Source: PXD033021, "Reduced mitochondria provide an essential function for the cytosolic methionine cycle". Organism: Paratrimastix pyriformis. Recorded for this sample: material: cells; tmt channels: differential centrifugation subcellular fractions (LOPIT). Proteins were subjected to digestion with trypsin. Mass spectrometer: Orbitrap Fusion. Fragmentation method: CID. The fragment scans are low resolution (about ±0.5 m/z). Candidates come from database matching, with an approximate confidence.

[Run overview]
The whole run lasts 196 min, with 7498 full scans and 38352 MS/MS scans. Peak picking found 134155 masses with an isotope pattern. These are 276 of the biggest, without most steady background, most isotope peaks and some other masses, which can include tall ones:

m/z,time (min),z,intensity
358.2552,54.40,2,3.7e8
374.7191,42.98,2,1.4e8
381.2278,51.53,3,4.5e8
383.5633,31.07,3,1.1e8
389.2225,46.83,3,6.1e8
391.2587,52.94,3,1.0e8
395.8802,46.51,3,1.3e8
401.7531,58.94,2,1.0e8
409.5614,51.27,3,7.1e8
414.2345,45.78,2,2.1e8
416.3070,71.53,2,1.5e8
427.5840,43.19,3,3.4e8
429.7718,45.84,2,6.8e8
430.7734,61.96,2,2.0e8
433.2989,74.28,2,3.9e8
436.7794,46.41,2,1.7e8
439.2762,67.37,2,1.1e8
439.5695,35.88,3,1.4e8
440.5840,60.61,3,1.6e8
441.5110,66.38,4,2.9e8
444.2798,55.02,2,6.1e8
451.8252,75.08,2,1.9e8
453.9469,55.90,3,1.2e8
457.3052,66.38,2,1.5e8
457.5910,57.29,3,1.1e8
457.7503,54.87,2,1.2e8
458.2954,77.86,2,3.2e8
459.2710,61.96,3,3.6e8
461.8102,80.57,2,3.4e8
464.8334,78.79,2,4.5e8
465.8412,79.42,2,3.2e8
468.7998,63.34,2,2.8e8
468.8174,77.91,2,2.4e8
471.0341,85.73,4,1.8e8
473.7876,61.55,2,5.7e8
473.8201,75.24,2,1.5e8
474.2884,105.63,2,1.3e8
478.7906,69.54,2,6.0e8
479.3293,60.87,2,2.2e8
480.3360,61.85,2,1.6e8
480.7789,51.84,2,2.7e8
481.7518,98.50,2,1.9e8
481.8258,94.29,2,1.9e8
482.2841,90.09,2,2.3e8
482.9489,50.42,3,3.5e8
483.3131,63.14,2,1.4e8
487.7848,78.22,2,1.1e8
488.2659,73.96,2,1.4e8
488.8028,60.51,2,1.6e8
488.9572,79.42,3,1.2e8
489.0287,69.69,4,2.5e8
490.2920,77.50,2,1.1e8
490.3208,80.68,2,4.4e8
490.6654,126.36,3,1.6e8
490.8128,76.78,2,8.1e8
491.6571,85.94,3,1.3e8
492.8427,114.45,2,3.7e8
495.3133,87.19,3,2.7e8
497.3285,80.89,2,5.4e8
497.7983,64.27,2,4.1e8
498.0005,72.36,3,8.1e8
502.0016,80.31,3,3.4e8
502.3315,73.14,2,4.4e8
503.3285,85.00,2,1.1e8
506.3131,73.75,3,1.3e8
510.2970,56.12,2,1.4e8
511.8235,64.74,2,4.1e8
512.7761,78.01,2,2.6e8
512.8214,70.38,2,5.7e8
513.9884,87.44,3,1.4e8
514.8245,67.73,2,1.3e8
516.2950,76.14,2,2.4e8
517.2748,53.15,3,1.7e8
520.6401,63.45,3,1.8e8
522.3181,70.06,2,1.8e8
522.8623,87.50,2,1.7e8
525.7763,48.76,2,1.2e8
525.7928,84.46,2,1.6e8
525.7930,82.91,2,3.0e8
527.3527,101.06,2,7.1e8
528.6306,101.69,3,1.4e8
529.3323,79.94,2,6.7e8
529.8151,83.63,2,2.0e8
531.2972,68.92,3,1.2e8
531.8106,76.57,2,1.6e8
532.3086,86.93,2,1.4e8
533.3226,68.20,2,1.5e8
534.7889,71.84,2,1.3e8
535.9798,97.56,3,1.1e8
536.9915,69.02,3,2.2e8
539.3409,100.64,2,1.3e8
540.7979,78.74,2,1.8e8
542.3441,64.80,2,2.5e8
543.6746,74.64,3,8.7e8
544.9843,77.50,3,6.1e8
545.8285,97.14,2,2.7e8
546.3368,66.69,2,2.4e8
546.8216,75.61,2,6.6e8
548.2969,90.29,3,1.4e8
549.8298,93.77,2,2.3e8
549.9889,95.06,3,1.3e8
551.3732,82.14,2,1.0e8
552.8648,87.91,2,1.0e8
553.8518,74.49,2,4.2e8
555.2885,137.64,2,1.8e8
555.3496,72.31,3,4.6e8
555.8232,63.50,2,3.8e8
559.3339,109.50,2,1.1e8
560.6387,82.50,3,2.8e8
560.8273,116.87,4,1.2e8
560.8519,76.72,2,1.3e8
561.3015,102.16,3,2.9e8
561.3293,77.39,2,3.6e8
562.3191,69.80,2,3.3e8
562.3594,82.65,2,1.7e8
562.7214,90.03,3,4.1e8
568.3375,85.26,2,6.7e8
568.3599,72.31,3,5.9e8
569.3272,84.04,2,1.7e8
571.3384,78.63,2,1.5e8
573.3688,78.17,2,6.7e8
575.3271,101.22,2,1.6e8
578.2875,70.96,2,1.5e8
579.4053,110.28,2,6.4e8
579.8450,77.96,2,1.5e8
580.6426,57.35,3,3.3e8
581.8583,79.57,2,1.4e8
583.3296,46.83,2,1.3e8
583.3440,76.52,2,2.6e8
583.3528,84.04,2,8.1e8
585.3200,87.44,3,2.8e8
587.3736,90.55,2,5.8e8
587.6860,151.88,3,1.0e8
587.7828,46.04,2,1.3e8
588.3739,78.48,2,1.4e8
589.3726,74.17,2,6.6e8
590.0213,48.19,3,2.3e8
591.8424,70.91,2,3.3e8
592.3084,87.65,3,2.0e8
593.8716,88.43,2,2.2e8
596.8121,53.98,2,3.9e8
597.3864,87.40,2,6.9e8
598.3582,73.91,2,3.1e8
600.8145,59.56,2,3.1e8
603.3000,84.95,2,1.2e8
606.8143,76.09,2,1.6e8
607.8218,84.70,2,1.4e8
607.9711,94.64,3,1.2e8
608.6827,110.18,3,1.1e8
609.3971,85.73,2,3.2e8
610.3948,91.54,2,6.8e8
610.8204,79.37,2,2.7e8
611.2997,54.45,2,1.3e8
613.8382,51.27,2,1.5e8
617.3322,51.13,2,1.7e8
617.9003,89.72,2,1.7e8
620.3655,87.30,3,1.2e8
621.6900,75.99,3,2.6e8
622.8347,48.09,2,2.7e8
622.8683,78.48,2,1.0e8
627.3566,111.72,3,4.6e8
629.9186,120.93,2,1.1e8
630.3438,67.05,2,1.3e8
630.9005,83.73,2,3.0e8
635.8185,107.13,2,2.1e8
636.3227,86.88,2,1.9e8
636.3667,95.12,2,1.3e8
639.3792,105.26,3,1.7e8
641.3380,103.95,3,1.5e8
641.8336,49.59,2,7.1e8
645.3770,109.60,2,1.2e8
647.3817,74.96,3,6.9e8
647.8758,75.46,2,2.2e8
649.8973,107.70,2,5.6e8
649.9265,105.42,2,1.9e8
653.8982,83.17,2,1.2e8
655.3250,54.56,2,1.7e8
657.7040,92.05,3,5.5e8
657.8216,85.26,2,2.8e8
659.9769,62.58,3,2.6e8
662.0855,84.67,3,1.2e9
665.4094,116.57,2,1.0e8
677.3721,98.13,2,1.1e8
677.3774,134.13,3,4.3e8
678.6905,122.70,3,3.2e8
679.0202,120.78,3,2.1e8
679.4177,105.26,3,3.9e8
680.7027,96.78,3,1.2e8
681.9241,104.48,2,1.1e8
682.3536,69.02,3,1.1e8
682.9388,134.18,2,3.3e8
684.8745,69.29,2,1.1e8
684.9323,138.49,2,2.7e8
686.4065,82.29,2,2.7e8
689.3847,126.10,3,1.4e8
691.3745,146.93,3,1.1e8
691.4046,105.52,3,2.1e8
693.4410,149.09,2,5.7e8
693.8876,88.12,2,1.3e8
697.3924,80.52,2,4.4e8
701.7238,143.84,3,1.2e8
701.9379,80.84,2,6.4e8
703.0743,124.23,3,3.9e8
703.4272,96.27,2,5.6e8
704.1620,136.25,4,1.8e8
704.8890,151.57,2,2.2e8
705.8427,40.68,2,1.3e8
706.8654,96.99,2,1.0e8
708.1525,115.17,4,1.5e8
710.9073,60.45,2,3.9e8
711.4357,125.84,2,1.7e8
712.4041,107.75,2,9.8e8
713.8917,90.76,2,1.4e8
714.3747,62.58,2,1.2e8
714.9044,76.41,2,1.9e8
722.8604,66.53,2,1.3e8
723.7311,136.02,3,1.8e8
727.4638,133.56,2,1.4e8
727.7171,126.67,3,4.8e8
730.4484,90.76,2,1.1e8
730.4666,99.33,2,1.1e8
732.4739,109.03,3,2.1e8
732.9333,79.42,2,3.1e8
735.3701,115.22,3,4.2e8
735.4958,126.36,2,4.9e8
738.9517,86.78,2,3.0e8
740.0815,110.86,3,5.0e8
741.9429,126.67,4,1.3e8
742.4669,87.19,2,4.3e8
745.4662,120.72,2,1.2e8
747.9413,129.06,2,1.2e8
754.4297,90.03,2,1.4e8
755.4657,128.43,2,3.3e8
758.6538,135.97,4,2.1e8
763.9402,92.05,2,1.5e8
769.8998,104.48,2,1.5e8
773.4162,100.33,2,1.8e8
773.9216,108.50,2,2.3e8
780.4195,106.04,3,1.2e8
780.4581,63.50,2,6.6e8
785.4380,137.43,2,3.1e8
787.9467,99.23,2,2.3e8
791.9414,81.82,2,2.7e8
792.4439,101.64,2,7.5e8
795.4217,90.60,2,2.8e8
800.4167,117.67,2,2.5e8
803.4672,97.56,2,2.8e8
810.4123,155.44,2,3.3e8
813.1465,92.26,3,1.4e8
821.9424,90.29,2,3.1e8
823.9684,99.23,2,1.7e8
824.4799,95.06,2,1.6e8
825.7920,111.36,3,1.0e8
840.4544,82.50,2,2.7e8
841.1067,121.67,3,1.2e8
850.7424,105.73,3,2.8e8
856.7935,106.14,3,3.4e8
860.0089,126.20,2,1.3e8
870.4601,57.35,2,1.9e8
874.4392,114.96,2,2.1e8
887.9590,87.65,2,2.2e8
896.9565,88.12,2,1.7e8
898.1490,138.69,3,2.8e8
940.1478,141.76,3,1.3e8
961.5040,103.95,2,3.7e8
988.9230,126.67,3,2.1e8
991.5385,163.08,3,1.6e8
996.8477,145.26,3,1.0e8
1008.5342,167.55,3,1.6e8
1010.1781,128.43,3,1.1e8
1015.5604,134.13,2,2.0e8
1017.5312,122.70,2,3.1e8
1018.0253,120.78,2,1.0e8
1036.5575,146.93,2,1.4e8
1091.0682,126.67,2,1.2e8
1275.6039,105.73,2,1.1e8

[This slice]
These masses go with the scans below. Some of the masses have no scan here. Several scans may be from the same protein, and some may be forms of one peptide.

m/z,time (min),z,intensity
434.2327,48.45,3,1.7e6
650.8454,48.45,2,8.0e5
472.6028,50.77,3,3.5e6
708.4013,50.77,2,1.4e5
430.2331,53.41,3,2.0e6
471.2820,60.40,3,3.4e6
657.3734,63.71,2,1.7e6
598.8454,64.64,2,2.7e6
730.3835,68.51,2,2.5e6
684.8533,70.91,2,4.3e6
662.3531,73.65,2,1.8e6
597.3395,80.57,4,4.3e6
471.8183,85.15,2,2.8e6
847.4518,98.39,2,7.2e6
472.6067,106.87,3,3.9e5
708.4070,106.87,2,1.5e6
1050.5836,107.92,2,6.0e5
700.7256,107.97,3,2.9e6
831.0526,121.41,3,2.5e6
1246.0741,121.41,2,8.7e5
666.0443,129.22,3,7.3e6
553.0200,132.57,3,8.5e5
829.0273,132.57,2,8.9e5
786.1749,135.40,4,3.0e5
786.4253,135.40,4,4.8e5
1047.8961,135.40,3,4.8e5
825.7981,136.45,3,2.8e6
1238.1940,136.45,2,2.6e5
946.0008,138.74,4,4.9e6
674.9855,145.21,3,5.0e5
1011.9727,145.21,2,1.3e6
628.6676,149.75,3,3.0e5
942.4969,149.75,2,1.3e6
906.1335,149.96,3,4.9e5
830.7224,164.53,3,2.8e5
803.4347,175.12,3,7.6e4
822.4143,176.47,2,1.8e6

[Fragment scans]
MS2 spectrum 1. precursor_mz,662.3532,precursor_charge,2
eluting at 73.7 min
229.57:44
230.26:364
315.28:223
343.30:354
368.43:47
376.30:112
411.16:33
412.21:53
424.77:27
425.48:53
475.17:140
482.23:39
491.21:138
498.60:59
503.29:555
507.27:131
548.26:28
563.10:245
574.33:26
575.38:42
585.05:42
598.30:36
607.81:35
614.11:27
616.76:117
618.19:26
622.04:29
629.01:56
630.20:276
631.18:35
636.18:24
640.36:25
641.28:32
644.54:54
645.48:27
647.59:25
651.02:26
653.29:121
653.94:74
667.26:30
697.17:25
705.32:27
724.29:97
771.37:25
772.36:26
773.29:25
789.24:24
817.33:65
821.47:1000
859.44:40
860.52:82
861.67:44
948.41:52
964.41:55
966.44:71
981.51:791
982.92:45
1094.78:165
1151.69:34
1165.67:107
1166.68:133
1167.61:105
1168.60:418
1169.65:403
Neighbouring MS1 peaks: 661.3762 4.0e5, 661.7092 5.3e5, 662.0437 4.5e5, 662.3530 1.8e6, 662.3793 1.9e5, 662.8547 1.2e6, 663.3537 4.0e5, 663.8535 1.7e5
Best hit: (+229.16)-IC(+57.02)PGC(+57.02)MK(+229.16) [confident, 99%]
Explained peaks:
ion	m/z
y1	376.30
y2	507.27
y3	667.26
y4	724.29
y5	821.47
y6	981.51
y6 2+	491.21
b1	343.30
b2	503.29
b5	817.33
b6	948.41
y6-NH3	964.41
a1	315.28
a2	475.17
parent-H2O 2+	653.29

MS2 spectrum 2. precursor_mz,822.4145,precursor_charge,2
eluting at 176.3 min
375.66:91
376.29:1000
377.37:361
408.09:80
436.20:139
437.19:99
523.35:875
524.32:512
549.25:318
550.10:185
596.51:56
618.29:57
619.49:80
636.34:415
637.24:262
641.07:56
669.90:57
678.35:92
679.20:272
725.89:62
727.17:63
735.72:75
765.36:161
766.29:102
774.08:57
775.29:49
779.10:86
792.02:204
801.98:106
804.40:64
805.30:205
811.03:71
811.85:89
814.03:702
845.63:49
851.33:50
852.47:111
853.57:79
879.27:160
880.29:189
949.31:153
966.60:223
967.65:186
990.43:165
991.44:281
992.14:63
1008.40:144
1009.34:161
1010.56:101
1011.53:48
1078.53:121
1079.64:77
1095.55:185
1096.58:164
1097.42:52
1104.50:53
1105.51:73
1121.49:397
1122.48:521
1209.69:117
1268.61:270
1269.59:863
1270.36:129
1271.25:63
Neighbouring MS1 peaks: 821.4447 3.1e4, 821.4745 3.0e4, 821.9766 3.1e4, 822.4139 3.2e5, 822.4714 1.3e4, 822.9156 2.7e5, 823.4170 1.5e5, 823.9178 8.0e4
Best hit: (+42.01)-MDFLENSELFK(+229.16) [confident, 99%]
Explained peaks:
ion	m/z
y1	376.29
y2	523.35
y3	636.34
y4	765.36
y5	852.47
y6	966.60
y7	1095.55
b3	436.20
b4	549.25
b7	879.27
b8	1008.40
b9	1121.49
b10	1268.61
y3-NH3	619.49
y7-NH3	1078.53
b8-H2O	990.43
b8-NH3	991.44
b9-NH3	1104.50
a3	408.09
a7	851.33
b5 or y9 2+	678.35
y1 isotope	377.37
y4 isotope	766.29
y7-NH3 isotope	1079.64

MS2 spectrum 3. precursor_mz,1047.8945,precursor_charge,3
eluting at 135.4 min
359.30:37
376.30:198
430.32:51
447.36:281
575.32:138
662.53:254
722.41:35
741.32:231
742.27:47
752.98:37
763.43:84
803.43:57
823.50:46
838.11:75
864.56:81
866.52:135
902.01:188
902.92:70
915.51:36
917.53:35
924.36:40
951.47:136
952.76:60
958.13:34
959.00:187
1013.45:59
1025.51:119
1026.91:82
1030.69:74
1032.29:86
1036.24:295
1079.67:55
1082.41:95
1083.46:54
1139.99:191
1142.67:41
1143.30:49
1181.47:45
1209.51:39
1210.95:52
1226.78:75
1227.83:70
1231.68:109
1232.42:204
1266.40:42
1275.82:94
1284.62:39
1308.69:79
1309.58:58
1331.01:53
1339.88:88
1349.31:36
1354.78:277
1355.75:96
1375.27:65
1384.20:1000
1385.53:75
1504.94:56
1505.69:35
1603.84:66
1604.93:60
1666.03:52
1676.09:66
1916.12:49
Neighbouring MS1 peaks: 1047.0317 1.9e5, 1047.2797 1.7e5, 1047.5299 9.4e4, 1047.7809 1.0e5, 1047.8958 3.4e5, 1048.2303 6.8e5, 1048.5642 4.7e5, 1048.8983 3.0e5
Best hit: (+229.16)-YSLETTTGPEPVVAGAIFQSTTSQAK(+229.16) [confident, 99%]
Explained peaks:
ion	m/z
y1	376.30
y2	447.36
y4	662.53
y5	763.43
y6	864.56
y7	951.47
y8	1079.67
y9	1226.78
y16 2+	917.53
y18 2+	1030.69
y22 2+	1210.95
b4	722.41
b5	823.50
b7	1025.51
b10	1308.69
b12	1504.94
b13	1603.84
b14 2+	838.11
b15 2+	866.52
b16 2+	902.01
b17	1916.12
b17 2+	959.00
b18 2+	1032.29
b20 2+	1139.99
b25 2+	1384.20
y1-NH3	359.30
y2-NH3	430.32
b22-H2O 2+	1231.68
y3 or b3-H2O	575.32
y9 isotope	1227.83
b10 isotope	1309.58
b13 isotope	1604.93

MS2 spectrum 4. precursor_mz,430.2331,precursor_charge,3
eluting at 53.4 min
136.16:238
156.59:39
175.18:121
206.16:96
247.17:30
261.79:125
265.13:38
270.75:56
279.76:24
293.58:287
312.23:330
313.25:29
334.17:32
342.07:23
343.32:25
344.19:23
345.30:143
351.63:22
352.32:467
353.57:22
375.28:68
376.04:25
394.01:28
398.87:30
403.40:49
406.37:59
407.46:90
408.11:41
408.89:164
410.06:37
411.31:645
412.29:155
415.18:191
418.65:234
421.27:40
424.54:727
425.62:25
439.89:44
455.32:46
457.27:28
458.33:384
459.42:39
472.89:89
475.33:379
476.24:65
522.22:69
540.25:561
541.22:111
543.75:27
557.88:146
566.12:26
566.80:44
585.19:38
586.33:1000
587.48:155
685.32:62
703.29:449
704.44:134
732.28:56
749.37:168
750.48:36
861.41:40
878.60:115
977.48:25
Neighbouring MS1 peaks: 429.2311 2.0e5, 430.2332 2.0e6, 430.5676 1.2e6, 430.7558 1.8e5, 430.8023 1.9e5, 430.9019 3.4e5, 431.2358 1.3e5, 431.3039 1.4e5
Best hit: (+229.16)-DLQYEVHR [confident, 99%]
Explained peaks:
ion	m/z
y1	175.18
y2	312.23
y3	411.31
y3 2+	206.16
y4	540.25
y4 2+	270.75
y5	703.29
y5 2+	352.32
y7 2+	472.89
b1	345.30
b2	458.33
b3	586.33
b4	749.37
b4 2+	375.28
b5	878.60
b5 2+	439.89
b6	977.48
b7 2+	557.88
y4-H2O 2+	261.79
y6-H2O 2+	407.46
parent-H2O 3+	424.54
imm. Y	136.16
y3 isotope	412.29
b2 isotope	459.42
y4 isotope	541.22
b3 isotope	587.48
y5 isotope	704.44
b4 isotope	750.48

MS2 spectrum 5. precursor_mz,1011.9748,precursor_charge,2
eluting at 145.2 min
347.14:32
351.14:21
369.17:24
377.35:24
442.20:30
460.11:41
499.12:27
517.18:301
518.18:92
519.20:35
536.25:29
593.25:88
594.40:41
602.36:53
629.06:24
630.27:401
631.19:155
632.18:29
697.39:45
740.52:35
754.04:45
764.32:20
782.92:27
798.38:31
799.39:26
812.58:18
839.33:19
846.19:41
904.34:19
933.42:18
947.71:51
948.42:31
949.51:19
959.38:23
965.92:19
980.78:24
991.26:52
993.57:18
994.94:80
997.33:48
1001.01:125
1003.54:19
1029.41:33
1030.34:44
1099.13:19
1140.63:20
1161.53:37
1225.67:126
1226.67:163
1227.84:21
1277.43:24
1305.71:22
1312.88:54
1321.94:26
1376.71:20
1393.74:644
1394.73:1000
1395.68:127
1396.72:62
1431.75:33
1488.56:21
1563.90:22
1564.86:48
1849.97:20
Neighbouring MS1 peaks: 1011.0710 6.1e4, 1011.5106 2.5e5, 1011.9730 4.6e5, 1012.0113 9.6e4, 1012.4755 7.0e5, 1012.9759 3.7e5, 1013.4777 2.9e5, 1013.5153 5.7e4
Best hit: (+42.01)-SGC(+57.02)LGIPAPVC(+57.02)EFGPTYR [confident, 99%]
Explained peaks:
ion	m/z
y4	536.25
y5	593.25
y6	740.52
y8	1029.41
y10	1225.67
y12	1393.74
y12 2+	697.39
y13 2+	754.04
y14	1563.90
y17 2+	947.71
b3	347.14
b4	460.11
b5	517.18
b6	630.27
b8	798.38
y12-NH3	1376.71
b4-H2O	442.20
b5-H2O	499.12
a6	602.36
b5 isotope	518.18
y5 isotope	594.40
b6 isotope	631.19

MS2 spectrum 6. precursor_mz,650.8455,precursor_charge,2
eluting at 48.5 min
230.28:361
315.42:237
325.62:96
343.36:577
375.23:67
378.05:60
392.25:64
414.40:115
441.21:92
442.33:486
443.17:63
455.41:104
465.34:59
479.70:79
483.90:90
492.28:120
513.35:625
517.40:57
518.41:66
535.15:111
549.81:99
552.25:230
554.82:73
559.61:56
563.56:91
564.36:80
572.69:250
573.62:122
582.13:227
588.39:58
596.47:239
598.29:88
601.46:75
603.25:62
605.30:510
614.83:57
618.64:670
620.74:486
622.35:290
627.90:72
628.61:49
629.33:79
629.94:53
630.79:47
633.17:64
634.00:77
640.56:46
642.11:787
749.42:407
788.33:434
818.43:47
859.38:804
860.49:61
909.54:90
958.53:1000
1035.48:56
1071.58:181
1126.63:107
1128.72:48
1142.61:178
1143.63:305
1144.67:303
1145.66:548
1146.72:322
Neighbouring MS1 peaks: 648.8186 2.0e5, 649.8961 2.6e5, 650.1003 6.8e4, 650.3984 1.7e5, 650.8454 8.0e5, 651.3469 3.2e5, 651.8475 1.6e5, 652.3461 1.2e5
Best hit: (+229.16)-LVAHVC(+57.02)GC(+57.02)R [confident, 99%]
Explained peaks:
ion	m/z
y3	392.25
y4	552.25
y6	788.33
y7	859.38
y8	958.53
y8 2+	479.70
b1	343.36
b2	442.33
b3	513.35
b5	749.42
b6	909.54
b6 2+	455.41
b7 2+	483.90
b8	1126.63
y4-NH3	535.15
a2	414.40
parent-H2O 2+	642.11
b2 isotope	443.17
y7 isotope	860.49

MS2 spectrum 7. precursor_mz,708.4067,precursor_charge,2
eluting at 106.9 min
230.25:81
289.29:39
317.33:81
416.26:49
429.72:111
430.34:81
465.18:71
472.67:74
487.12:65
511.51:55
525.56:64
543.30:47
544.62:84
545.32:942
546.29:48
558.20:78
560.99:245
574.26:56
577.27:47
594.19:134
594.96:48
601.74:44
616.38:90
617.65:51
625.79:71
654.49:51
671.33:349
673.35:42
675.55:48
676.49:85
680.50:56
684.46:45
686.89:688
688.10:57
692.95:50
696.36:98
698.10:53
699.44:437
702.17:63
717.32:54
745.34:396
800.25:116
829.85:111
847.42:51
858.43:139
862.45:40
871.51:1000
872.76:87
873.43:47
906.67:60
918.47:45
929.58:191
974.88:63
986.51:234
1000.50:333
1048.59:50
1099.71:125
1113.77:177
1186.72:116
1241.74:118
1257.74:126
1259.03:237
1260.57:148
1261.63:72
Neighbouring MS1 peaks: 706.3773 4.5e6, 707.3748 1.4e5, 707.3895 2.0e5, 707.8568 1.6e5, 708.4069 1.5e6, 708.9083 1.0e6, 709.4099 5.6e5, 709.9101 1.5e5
Best hit: (+229.16)-SLDAELAALQR [confident, 99%]
Explained peaks:
ion	m/z
y3	416.26
y4	487.12
y5	558.20
y6	671.33
y7	800.25
y8	871.51
y9	986.51
y10	1099.71
b1	317.33
b2	430.34
b3	545.32
b4	616.38
b5	745.34
b6	858.43
b7	929.58
b8	1000.50
b9	1113.77
b10	1241.74
y6-NH3	654.49
a1	289.29
a5	717.32
parent-H2O 2+	699.44
b3 isotope	546.29

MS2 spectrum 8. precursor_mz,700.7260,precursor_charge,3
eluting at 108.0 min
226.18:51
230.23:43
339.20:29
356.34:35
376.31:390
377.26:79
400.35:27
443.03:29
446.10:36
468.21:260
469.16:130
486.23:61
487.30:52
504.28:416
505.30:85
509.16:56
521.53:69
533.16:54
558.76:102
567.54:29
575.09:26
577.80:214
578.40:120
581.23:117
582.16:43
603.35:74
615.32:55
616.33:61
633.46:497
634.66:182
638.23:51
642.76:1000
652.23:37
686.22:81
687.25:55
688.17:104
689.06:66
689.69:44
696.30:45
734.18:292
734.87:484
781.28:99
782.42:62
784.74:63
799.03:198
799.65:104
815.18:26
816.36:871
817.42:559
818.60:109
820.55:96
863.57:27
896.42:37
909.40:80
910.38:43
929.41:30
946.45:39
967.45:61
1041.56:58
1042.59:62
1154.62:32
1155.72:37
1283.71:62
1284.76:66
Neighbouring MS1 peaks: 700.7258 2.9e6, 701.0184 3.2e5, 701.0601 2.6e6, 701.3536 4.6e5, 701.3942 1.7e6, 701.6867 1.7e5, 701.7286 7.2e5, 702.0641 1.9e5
Best hit: (+229.16)-TDELQPQLELAEQK(+229.16) [confident, 99%]
Explained peaks:
ion	m/z
y1	376.31
y2	504.28
y3	633.46
y6	946.45
y9	1284.76
b2	446.10
b3	575.09
b4	688.17
b5	816.36
b8	1154.62
b8 2+	577.80
b9	1283.71
b11 2+	734.87
b12 2+	799.03
y2-H2O	486.23
y3-H2O	615.32
y3-NH3	616.33
y4-H2O	686.22
b6-NH3	896.42
y9 2+ or b9 2+	642.76
y1 isotope	377.26
y2 isotope	505.30
y3 isotope	634.66

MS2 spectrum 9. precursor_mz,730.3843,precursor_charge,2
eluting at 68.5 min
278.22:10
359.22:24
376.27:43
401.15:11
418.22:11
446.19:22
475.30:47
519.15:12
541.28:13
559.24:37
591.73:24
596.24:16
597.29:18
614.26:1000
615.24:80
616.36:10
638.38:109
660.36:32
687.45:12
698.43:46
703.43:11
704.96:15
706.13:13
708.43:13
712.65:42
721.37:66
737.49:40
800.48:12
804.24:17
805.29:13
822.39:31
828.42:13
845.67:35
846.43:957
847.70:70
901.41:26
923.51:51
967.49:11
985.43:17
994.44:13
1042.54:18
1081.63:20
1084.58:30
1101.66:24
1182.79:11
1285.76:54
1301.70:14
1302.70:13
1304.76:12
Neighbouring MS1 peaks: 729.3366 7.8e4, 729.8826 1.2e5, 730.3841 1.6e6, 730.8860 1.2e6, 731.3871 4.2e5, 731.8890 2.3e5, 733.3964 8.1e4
Best hit: (+229.16)-ESLTADPVQDR [confident, 99%]
Explained peaks:
ion	m/z
y5	614.26
y8	901.41
y10	1101.66
b1	359.22
b2	446.19
b3	559.24
b4	660.36
b6	846.43
b8	1042.54
b10	1285.76
y10-NH3	1084.58
parent-H2O 2+	721.37
y5 isotope	615.24

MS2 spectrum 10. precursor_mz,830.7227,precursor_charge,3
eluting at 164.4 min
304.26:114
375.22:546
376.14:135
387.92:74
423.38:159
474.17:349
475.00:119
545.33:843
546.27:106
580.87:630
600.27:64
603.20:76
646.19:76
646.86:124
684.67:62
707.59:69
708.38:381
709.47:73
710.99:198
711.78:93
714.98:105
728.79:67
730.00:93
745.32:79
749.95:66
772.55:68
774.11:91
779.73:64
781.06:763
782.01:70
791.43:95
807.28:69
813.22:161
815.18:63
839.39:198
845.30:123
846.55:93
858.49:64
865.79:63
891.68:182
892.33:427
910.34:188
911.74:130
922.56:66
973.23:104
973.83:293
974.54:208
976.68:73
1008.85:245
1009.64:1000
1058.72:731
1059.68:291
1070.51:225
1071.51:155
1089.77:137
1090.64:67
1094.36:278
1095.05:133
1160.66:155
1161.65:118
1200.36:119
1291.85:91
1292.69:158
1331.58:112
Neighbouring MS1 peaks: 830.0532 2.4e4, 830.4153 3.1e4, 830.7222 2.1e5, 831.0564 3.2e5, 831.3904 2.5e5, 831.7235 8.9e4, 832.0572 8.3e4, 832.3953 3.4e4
Best hit: (+229.16)-GFGGPEAMLAMEC(+57.02)AMYAVAER [confident, 99%]
Explained peaks:
ion	m/z
y2	304.26
y3	375.22
y4	474.17
y5	545.33
y6	708.38
y7	839.39
y8	910.34
y9	1070.51
y10 2+	600.27
b7	845.30
b7 2+	423.38
b8	976.68
b10	1160.66
b10 2+	580.87
b11 2+	646.19
b12 2+	710.99
b15 2+	892.33
b16 2+	973.83
b17 2+	1008.85
b18 2+	1058.72
b19 2+	1094.36
y3 isotope	376.14
y4 isotope	475.00
y5 isotope	546.27
y6 isotope	709.47
y9 isotope	1071.51
b10 isotope	1161.65

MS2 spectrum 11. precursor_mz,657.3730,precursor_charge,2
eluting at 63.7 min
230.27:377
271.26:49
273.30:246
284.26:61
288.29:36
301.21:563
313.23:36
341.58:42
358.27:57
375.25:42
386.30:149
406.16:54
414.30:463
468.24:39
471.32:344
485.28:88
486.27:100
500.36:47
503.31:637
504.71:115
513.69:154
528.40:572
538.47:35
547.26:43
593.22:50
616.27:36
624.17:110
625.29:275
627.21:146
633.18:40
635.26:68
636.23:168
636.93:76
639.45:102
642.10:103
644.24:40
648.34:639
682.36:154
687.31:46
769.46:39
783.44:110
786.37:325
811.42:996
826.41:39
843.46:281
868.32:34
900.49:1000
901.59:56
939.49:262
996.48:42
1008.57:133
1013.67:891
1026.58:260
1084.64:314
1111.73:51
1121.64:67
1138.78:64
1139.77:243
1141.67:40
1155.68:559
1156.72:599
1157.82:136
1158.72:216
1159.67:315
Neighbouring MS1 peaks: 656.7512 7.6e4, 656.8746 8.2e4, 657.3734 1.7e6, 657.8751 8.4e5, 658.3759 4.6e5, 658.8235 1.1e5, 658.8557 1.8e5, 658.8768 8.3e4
Best hit: (+229.16)-ALGGPGEQSLR [confident, 99%]
Explained peaks:
ion	m/z
y2	288.29
y3	375.25
y4	503.31
y7	786.37
y8	843.46
y9	900.49
y10	1013.67
b1	301.21
b2	414.30
b3	471.32
b4	528.40
b5	625.29
b6	682.36
b7	811.42
b8	939.49
b9	1026.58
b10	1139.77
y2-NH3	271.26
y3-NH3	358.27
y4-H2O	485.28
y4-NH3	486.27
y7-NH3	769.46
y8-NH3	826.41
y10-NH3	996.48
b9-H2O	1008.57
b10-H2O	1121.64
a1	273.30
a2	386.30
a4	500.36
a7	783.44
a10	1111.73
parent-H2O 2+	648.34
y9 isotope	901.59

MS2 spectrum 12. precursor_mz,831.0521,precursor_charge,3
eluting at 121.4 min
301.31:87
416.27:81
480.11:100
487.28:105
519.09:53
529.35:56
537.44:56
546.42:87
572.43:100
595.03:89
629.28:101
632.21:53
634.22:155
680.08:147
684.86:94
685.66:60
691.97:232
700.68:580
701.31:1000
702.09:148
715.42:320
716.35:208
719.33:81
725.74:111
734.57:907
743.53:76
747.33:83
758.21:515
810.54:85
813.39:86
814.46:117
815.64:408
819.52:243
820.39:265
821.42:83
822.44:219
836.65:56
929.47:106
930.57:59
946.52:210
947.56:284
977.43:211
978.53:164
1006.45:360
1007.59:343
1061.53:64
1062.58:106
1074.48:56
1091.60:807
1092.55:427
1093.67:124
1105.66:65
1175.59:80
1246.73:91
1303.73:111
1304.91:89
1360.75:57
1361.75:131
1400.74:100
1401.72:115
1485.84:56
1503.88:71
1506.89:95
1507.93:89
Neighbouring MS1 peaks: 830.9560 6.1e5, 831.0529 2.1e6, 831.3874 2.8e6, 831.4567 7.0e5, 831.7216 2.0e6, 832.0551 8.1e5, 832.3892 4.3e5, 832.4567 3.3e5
Best hit: (+229.16)-MAAEDTENPPTVWWDAESGR [confident, 99%]
Explained peaks:
ion	m/z
y6	634.22
y7	820.39
y8	1006.45
y9	1105.66
y11	1303.73
y12	1400.74
y12 2+	701.31
y13 2+	758.21
y14 2+	822.44
b4	632.21
b5	747.33
b7	977.43
b8	1091.60
b8 2+	546.42
b12	1485.84
b12 2+	743.53
b13 2+	836.65
b14 2+	929.47
y12-H2O 2+	691.97
y14-H2O 2+	813.39
b8-NH3	1074.48
b11-H2O 2+	684.86
b12-H2O 2+	734.57
a5	719.33
y10-H2O 2+ or b9 2+	595.03
y7 isotope	821.42
b7 isotope	978.53
b8 isotope	1092.55
y11 isotope	1304.91

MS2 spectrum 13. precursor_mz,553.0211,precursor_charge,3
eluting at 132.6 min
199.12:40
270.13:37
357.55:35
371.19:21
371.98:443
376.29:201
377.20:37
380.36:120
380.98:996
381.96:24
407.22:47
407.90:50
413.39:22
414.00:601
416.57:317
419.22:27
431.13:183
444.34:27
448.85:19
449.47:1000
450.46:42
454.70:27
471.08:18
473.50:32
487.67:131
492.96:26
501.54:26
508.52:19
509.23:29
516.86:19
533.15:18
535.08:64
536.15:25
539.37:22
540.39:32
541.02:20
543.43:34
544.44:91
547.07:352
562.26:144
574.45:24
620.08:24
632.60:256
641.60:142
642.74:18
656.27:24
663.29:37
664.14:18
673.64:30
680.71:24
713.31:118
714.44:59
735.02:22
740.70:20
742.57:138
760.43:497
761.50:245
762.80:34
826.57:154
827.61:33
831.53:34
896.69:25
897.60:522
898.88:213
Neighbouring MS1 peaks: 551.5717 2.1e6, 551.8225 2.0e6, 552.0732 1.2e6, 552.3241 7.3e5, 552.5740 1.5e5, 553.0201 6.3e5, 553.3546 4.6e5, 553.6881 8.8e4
Best hit: (+229.16)-TIVLGIAPTWK(+229.16) [confident, 99%]
Explained peaks:
ion	m/z
y1	376.29
y2	562.26
y4	760.43
y4 2+	380.98
y5	831.53
y5 2+	416.57
y7 2+	501.54
b2	444.34
b3	543.43
b6	826.57
b6 2+	414.00
b7	897.60
b7 2+	449.47
b10 2+	641.60
b10-H2O 2+	632.60
parent-H2O 3+	547.07
y1 isotope	377.20
y4 isotope	761.50
b6 isotope	827.61

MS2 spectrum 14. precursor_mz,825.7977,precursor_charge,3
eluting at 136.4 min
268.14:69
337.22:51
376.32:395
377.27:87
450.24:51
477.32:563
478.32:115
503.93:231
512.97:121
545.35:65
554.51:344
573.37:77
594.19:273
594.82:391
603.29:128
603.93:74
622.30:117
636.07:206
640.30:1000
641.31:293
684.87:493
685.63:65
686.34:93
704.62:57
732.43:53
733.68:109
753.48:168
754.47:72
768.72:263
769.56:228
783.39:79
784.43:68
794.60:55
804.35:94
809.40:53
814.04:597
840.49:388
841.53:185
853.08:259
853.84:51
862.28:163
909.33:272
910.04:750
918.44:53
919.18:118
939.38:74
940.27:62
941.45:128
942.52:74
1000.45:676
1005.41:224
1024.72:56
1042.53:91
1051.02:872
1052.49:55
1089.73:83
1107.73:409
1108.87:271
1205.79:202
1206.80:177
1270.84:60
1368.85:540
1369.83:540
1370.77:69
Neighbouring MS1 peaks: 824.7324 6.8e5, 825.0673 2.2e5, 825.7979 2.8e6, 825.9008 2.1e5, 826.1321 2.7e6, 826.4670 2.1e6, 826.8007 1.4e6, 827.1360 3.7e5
Best hit: (+229.16)-LTEPIGTTYYPAVSLYTK(+229.16) [confident, 99%]
Explained peaks:
ion	m/z
y1	376.32
y2	477.32
y3	640.30
y4	753.48
y8	1107.73
y8 2+	554.51
y9	1270.84
y9 2+	636.07
b3	573.37
b5	783.39
b7	941.45
b8	1042.53
b9	1205.79
b9 2+	603.29
b10	1368.85
b10 2+	684.87
b11 2+	733.68
b14 2+	862.28
b15 2+	918.44
b16 2+	1000.45
b17 2+	1051.02
y3-H2O	622.30
y8-H2O	1089.73
b8-H2O	1024.72
b14-H2O 2+	853.08
a3	545.35
y5 or b6	840.49
y1 isotope	377.27
y2 isotope	478.32
y3 isotope	641.31
y4 isotope	754.47
b7 isotope	942.52
y8 isotope	1108.87
b9 isotope	1206.80
b10 isotope	1369.83

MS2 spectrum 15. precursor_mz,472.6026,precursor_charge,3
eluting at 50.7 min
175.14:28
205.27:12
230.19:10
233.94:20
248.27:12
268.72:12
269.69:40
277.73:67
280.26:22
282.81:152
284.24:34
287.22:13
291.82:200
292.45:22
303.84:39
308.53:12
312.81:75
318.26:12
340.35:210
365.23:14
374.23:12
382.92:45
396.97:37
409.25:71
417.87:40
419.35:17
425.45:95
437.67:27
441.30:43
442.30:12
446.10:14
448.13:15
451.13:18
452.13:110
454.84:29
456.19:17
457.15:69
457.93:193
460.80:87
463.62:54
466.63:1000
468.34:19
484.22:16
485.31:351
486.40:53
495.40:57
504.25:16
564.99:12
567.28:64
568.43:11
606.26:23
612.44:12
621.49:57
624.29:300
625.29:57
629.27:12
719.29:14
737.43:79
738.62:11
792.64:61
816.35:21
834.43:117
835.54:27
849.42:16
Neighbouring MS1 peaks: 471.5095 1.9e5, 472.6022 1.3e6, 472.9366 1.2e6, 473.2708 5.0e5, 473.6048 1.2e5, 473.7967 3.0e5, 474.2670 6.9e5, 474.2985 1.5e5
Best hit: (+229.16)-GPTPPIGTGPHR [confident, 99%]
Explained peaks:
ion	m/z
y1	175.14
y3	409.25
y5	567.28
y5 2+	284.24
y6	624.29
y6 2+	312.81
y7	737.43
y8	834.43
y8 2+	417.87
b3	485.31
b4 2+	291.82
b5 2+	340.35
b6	792.64
b7 2+	425.45
b11 2+	621.49
b3 isotope	486.40
y5 isotope	568.43
y6 isotope	625.29
y7 isotope	738.62
y8 isotope	835.54

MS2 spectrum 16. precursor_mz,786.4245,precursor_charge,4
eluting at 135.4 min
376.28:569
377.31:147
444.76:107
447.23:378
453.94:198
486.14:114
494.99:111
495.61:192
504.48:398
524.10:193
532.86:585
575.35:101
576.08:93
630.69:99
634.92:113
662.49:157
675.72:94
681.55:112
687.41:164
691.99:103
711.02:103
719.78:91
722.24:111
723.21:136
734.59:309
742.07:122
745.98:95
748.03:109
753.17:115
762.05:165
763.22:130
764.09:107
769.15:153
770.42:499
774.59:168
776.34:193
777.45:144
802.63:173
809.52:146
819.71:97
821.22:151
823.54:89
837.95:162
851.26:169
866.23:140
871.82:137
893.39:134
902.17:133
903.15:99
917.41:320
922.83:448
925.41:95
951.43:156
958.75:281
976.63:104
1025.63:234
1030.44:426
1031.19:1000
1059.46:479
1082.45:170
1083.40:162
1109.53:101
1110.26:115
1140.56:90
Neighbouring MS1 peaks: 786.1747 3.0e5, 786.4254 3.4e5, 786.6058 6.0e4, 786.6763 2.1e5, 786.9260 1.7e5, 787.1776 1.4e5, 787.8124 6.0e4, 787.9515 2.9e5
Best hit: (+229.16)-YSLETTTGPEPVVAGAIFQSTTSQAK(+229.16) with an M+1 precursor [confident, 99%]
Explained peaks:
ion	m/z
y1	376.28
y2	447.23
y3	575.35
y4	662.49
y7	951.43
y12 2+	734.59
y13 2+	770.42
y14 2+	819.71
y16 2+	917.41
y18 2+	1030.44
y19 2+	1059.46
y20 2+	1109.53
b4	722.24
b5	823.54
b7	1025.63
b8	1082.45
b13 2+	802.63
b14 2+	837.95
b16 2+	902.17
b17 2+	958.75
y1 isotope	377.31

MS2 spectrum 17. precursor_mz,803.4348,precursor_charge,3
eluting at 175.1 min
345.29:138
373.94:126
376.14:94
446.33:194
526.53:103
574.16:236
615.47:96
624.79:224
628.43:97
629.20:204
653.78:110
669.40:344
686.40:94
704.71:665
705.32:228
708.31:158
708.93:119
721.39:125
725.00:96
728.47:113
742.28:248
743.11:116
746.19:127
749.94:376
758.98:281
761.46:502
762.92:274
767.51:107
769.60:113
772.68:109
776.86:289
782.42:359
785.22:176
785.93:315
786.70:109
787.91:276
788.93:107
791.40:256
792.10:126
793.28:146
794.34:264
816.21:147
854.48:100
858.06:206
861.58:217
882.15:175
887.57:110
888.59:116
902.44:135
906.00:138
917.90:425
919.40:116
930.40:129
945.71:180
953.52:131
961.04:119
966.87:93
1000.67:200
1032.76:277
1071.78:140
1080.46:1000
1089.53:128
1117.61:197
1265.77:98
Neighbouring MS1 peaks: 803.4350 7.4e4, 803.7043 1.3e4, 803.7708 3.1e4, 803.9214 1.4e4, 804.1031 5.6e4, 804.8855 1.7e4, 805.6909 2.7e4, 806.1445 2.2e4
Best hit: (+229.16)-GYTDSLDLTAAALAELQTLGR [probable, 90%]
Explained peaks:
ion	m/z
y3	345.29
y4	446.33
y8	887.57
y9	1000.67
y10	1071.78
b11 2+	669.40
b12 2+	704.71
b13 2+	761.46
b15 2+	861.58
b16 2+	917.90
b18 2+	1032.76
b20 2+	1117.61
b19-H2O 2+	1080.46

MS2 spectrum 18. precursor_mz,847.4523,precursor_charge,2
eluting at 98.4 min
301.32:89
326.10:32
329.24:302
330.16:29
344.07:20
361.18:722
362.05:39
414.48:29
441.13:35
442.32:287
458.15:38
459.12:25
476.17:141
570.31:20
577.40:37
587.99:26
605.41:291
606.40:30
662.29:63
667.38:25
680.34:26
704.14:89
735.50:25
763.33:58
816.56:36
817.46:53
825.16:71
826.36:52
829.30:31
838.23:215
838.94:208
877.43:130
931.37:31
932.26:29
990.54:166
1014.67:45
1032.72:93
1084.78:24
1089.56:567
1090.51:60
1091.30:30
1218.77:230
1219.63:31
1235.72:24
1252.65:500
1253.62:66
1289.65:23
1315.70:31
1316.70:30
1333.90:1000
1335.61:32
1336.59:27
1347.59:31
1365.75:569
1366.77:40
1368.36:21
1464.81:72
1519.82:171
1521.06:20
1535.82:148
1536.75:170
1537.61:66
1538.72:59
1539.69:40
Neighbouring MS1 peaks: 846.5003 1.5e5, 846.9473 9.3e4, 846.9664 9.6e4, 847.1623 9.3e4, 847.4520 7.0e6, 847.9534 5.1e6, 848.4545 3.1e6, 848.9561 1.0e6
Best hit: (+229.16)-VIYGTNLVEDGER [confident, 99%]
Explained peaks:
ion	m/z
y3	361.18
y4	476.17
y6	704.14
y7	817.46
y8	931.37
y9	1032.72
y10	1089.56
y11	1252.65
y12	1365.75
b1	329.24
b2	442.32
b4	662.29
b5	763.33
b6	877.43
b7	990.54
b9	1218.77
b10	1333.90
b12	1519.82
y3-NH3	344.07
y4-H2O	458.15
y11-NH3	1235.72
y12-H2O	1347.59
b10-H2O	1315.70
a1	301.32
a2	414.48
a3	577.40
a5	735.50
b3 or y5	605.41
parent-H2O 2+	838.23
y3 isotope	362.05
y10 isotope	1090.51
b9 isotope	1219.63
y11 isotope	1253.62
y12 isotope	1366.77

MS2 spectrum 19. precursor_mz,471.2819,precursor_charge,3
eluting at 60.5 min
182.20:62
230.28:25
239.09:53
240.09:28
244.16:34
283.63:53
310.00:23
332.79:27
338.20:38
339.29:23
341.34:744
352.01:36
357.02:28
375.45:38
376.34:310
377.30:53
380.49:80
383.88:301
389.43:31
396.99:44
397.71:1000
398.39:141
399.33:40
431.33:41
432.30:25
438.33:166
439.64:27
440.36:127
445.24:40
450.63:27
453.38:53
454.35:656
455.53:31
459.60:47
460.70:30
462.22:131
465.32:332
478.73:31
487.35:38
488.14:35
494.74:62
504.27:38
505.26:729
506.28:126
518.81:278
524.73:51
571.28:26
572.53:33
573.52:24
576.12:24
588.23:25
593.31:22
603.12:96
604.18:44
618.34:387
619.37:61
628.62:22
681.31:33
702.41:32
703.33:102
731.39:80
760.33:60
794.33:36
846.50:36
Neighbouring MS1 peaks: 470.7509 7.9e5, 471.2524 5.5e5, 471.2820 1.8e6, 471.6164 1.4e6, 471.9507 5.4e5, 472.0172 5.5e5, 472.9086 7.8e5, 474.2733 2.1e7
Best hit: (+229.16)-AHQDLLEK(+229.16) [probable, 95%]
Explained peaks:
ion	m/z
y1	376.34
y2	505.26
y3	618.34
y4	731.39
y5	846.50
b2	438.33
b4	681.31
b4 2+	341.34
b5	794.33
b5 2+	397.71
b6 2+	454.35
b7 2+	518.81
parent-H2O 3+	465.32
y1 isotope	377.30
y2 isotope	506.28
y3 isotope	619.37

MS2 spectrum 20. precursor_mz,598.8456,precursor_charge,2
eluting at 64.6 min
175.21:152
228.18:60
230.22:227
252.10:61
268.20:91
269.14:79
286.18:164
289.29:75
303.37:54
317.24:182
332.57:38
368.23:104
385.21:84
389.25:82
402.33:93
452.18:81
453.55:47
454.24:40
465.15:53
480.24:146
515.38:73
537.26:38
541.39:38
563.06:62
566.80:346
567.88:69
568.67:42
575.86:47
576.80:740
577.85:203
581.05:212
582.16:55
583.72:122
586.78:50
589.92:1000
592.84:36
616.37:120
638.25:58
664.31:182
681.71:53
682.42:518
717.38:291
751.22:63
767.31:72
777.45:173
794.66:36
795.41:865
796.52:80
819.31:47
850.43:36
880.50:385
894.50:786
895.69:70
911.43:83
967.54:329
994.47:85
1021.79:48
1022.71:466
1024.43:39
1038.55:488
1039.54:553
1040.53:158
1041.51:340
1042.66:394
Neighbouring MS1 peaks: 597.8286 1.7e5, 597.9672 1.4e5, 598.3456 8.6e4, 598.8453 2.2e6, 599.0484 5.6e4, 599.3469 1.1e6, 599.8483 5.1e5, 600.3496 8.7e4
Best hit: (+229.16)-SYTTIVQR [confident, 99%]
Explained peaks:
ion	m/z
y1	175.21
y3	402.33
y4	515.38
y5	616.37
y6	717.38
y7	880.50
b1	317.24
b2	480.24
b4	682.42
b5	795.41
b6	894.50
b7	1022.71
y2-NH3	286.18
y3-NH3	385.21
b4-H2O	664.31
b5-H2O	777.45
a1	289.29
a2	452.18
parent-H2O 2+	589.92
b5 isotope	796.52
b6 isotope	895.69

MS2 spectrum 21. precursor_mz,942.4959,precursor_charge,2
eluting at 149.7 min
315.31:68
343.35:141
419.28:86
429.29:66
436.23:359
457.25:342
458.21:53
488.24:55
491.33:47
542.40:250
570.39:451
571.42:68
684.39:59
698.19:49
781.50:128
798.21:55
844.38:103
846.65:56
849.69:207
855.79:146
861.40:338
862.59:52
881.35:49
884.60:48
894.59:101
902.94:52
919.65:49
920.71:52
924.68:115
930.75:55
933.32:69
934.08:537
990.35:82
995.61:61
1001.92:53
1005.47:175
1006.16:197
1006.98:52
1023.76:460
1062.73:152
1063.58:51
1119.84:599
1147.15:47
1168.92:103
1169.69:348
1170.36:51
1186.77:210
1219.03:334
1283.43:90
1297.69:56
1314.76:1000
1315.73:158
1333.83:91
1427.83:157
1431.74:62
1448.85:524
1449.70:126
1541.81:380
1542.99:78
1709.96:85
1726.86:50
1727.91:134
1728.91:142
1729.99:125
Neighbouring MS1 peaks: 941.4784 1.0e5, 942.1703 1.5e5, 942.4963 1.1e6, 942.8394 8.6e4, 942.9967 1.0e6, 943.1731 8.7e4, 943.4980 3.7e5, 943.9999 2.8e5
Best hit: (+229.16)-LNLPNLEYFDFNR [confident, 99%]
Explained peaks:
ion	m/z
y3	436.23
y5	698.19
y6	861.40
y7	990.35
y10	1314.76
y11	1427.83
y12	1541.81
b1	343.35
b2	457.25
b3	570.39
b5	781.50
b6	894.59
b7	1023.76
b8	1186.77
b9	1333.83
b10	1448.85
b12	1709.96
y3-NH3	419.28
y6-NH3	844.38
y10-NH3	1297.69
b7-H2O	1005.47
b8-H2O	1168.92
b8-NH3	1169.69
b10-NH3	1431.74
a1	315.31
a2	429.29
a3	542.40
a7	995.61
b2 isotope	458.21
b3 isotope	571.42
y6 isotope	862.59
b10 isotope	1449.70
y12 isotope	1542.99

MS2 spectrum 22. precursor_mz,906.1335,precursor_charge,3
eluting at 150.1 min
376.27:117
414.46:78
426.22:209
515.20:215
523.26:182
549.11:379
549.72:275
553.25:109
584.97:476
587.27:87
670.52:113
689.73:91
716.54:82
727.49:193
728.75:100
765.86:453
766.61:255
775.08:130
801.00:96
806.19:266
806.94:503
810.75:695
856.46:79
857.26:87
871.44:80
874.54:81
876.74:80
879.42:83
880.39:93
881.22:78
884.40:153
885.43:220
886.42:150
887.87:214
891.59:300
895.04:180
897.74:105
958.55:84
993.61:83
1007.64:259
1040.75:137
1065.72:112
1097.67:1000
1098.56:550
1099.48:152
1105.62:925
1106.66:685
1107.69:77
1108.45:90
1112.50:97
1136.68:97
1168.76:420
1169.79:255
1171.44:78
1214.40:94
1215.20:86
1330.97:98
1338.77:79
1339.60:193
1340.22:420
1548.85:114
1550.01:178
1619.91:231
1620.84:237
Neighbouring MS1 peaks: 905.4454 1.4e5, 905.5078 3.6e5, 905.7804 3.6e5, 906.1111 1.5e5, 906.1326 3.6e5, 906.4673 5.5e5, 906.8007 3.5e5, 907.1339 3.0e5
Best hit: (+229.16)-ALFGGPEGFPC(+57.02)SVAPSGEGFFK(+229.16) [probable, 90%]
Explained peaks:
ion	m/z
y1	376.27
y3	670.52
y4	727.49
y5	856.46
y8	1097.67
y9	1168.76
y9 2+	584.97
y14 2+	880.39
b2	414.46
b8	958.55
b9	1105.62
b13	1548.85
b13 2+	775.08
b14	1619.91
b14 2+	810.75
b21 2+	1171.44
b12-H2O 2+	716.54
b13-H2O 2+	765.86
y8 isotope	1098.56
b9 isotope	1106.66
y9 isotope	1169.79
b14 isotope	1620.84

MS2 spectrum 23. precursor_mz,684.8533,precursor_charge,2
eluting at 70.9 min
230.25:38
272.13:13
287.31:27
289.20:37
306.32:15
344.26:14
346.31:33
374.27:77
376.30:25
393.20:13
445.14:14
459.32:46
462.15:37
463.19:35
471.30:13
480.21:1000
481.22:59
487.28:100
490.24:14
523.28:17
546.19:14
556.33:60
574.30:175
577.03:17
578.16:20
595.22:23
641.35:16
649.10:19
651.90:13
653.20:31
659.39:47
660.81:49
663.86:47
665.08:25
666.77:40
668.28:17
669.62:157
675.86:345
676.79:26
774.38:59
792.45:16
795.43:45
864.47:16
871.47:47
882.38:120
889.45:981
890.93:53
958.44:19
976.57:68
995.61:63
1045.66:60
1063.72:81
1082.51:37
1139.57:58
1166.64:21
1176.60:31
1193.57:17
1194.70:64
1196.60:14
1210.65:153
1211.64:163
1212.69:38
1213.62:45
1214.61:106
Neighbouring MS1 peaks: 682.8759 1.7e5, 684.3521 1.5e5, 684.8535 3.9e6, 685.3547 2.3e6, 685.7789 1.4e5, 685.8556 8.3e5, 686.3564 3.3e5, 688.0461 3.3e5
Best hit: (+229.16)-GSISISDSSMR [confident, 99%]
Explained peaks:
ion	m/z
y3	393.20
y4	480.21
y5	595.22
y7	795.43
y8	882.38
y9	995.61
y10	1082.51
b1	287.31
b2	374.27
b3	487.28
b4	574.30
b6	774.38
b7	889.45
b8	976.57
b9	1063.72
b10	1194.70
y3-NH3	376.30
y4-H2O	462.15
y5-NH3	578.16
b4-H2O	556.33
b5-H2O	669.62
b7-H2O	871.47
b9-H2O	1045.66
b10-H2O	1176.60
a2	346.31
a3	459.32
a5	659.39
a10	1166.64
parent-H2O 2+	675.86
y4 isotope	481.22

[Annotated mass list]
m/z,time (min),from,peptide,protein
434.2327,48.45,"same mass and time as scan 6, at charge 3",(+229.16)-LVAHVC(+57.02)GC(+57.02)R,Xanthine dehydrogenase (A0ABQ8USU5)
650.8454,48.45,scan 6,(+229.16)-LVAHVC(+57.02)GC(+57.02)R,Xanthine dehydrogenase (A0ABQ8USU5)
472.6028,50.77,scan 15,(+229.16)-GPTPPIGTGPHR,OV-16 antigen (A0ABQ8UNK3)
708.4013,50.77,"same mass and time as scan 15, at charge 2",(+229.16)-GPTPPIGTGPHR,OV-16 antigen (A0ABQ8UNK3)
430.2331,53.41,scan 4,(+229.16)-DLQYEVHR,Component of dynein regulatory complex (A0ABQ8UIJ5)
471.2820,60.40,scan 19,(+229.16)-AHQDLLEK(+229.16),Component of dynein regulatory complex (A0ABQ8UIJ5)
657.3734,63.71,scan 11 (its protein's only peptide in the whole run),(+229.16)-ALGGPGEQSLR,Tandem-95 repeat protein (A0ABQ8UGV0) (rests on one peptide)
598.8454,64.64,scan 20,(+229.16)-SYTTIVQR,Vps53 (A0ABQ8UMX6)
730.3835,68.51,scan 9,(+229.16)-ESLTADPVQDR,Vps53 (A0ABQ8UMX6)
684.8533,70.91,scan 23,(+229.16)-GSISISDSSMR,Adhesin domain-containing protein (A0ABQ8USE1)
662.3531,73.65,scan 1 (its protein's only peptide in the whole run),(+229.16)-IC(+57.02)PGC(+57.02)MK(+229.16),Uncharacterized protein (A0ABQ8UXI1) (rests on one peptide)
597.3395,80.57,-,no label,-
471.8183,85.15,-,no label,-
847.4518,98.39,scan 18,(+229.16)-VIYGTNLVEDGER,OV-16 antigen (A0ABQ8UNK3)
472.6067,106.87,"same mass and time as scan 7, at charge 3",(+229.16)-SLDAELAALQR,Component of dynein regulatory complex (A0ABQ8UIJ5)
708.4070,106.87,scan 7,(+229.16)-SLDAELAALQR,Component of dynein regulatory complex (A0ABQ8UIJ5)
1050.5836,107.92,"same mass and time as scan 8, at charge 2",(+229.16)-TDELQPQLELAEQK(+229.16),Component of dynein regulatory complex (A0ABQ8UIJ5)
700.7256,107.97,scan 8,(+229.16)-TDELQPQLELAEQK(+229.16),Component of dynein regulatory complex (A0ABQ8UIJ5)
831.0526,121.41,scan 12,(+229.16)-MAAEDTENPPTVWWDAESGR,OV-16 antigen (A0ABQ8UNK3)
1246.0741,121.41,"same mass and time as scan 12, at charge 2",(+229.16)-MAAEDTENPPTVWWDAESGR,OV-16 antigen (A0ABQ8UNK3)
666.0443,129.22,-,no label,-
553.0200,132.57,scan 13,(+229.16)-TIVLGIAPTWK(+229.16),B30.2/SPRY domain-containing protein (A0ABQ8UJ90)
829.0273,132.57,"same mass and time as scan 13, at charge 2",(+229.16)-TIVLGIAPTWK(+229.16),B30.2/SPRY domain-containing protein (A0ABQ8UJ90)
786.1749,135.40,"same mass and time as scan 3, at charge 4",(+229.16)-YSLETTTGPEPVVAGAIFQSTTSQAK(+229.16),Adhesin domain-containing protein (A0ABQ8USE1)
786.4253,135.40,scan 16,(+229.16)-YSLETTTGPEPVVAGAIFQSTTSQAK(+229.16) with an M+1 precursor,Adhesin domain-containing protein (A0ABQ8USE1)
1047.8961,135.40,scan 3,(+229.16)-YSLETTTGPEPVVAGAIFQSTTSQAK(+229.16),Adhesin domain-containing protein (A0ABQ8USE1)
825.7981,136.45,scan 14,(+229.16)-LTEPIGTTYYPAVSLYTK(+229.16),B30.2/SPRY domain-containing protein (A0ABQ8UJ90)
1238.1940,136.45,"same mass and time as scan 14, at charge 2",(+229.16)-LTEPIGTTYYPAVSLYTK(+229.16),B30.2/SPRY domain-containing protein (A0ABQ8UJ90)
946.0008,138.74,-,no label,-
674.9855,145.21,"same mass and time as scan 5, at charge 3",(+42.01)-SGC(+57.02)LGIPAPVC(+57.02)EFGPTYR,Uncharacterized protein (A0ABQ8UW39)
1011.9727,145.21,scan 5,(+42.01)-SGC(+57.02)LGIPAPVC(+57.02)EFGPTYR,Uncharacterized protein (A0ABQ8UW39)
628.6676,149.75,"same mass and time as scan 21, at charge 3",(+229.16)-LNLPNLEYFDFNR,Uncharacterized protein (A0ABQ8UW39)
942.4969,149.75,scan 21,(+229.16)-LNLPNLEYFDFNR,Uncharacterized protein (A0ABQ8UW39)
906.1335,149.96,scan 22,(+229.16)-ALFGGPEGFPC(+57.02)SVAPSGEGFFK(+229.16),Vps53 (A0ABQ8UMX6)
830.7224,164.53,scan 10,(+229.16)-GFGGPEAMLAMEC(+57.02)AMYAVAER,Xanthine dehydrogenase (A0ABQ8USU5)
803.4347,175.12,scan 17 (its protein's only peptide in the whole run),(+229.16)-GYTDSLDLTAAALAELQTLGR,Uncharacterized protein (A0ABQ8UMC3) (rests on one peptide)
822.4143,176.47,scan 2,(+42.01)-MDFLENSELFK(+229.16),Adhesin domain-containing protein (A0ABQ8USE1)

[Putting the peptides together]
- Scans 2, 3, 16 and 23: 3 peptides of Adhesin domain-containing protein (PAPYR_2021, A0ABQ8USE1). These scans cover residues 1-11, 293-303 and 389-414 of its 451 residues.
- Scans 4, 7, 8 and 19: 4 peptides of Component of dynein regulatory complex (PAPYR_5113, A0ABQ8UIJ5). These scans cover residues 201-211, 339-352, 504-511 and 549-556 of its 604 residues.
- Scans 5 and 21: 2 peptides of Uncharacterized protein (PAPYR_690, A0ABQ8UW39). These scans cover residues 2-19 and 99-111 of its 339 residues.
- Scans 6 and 10: 2 peptides of Xanthine dehydrogenase (PAPYR_3035, A0ABQ8USU5). These scans cover residues 778-786 and 916-936 of its 1432 residues.
- Scans 9, 20 and 22: 3 peptides of Vps53 (PAPYR_3146, A0ABQ8UMX6). These scans cover residues 507-517, 667-674 and 699-720 of its 764 residues.
- Scans 12, 15 and 18: 3 peptides of OV-16 antigen (PAPYR_2988, A0ABQ8UNK3). These scans cover residues 48-80 and 125-136 of its 3983 residues.
- Scans 13 and 14: 2 peptides of B30.2/SPRY domain-containing protein (PAPYR_5405, A0ABQ8UJ90). These scans cover residues 53-63 and 250-267 of its 331 residues.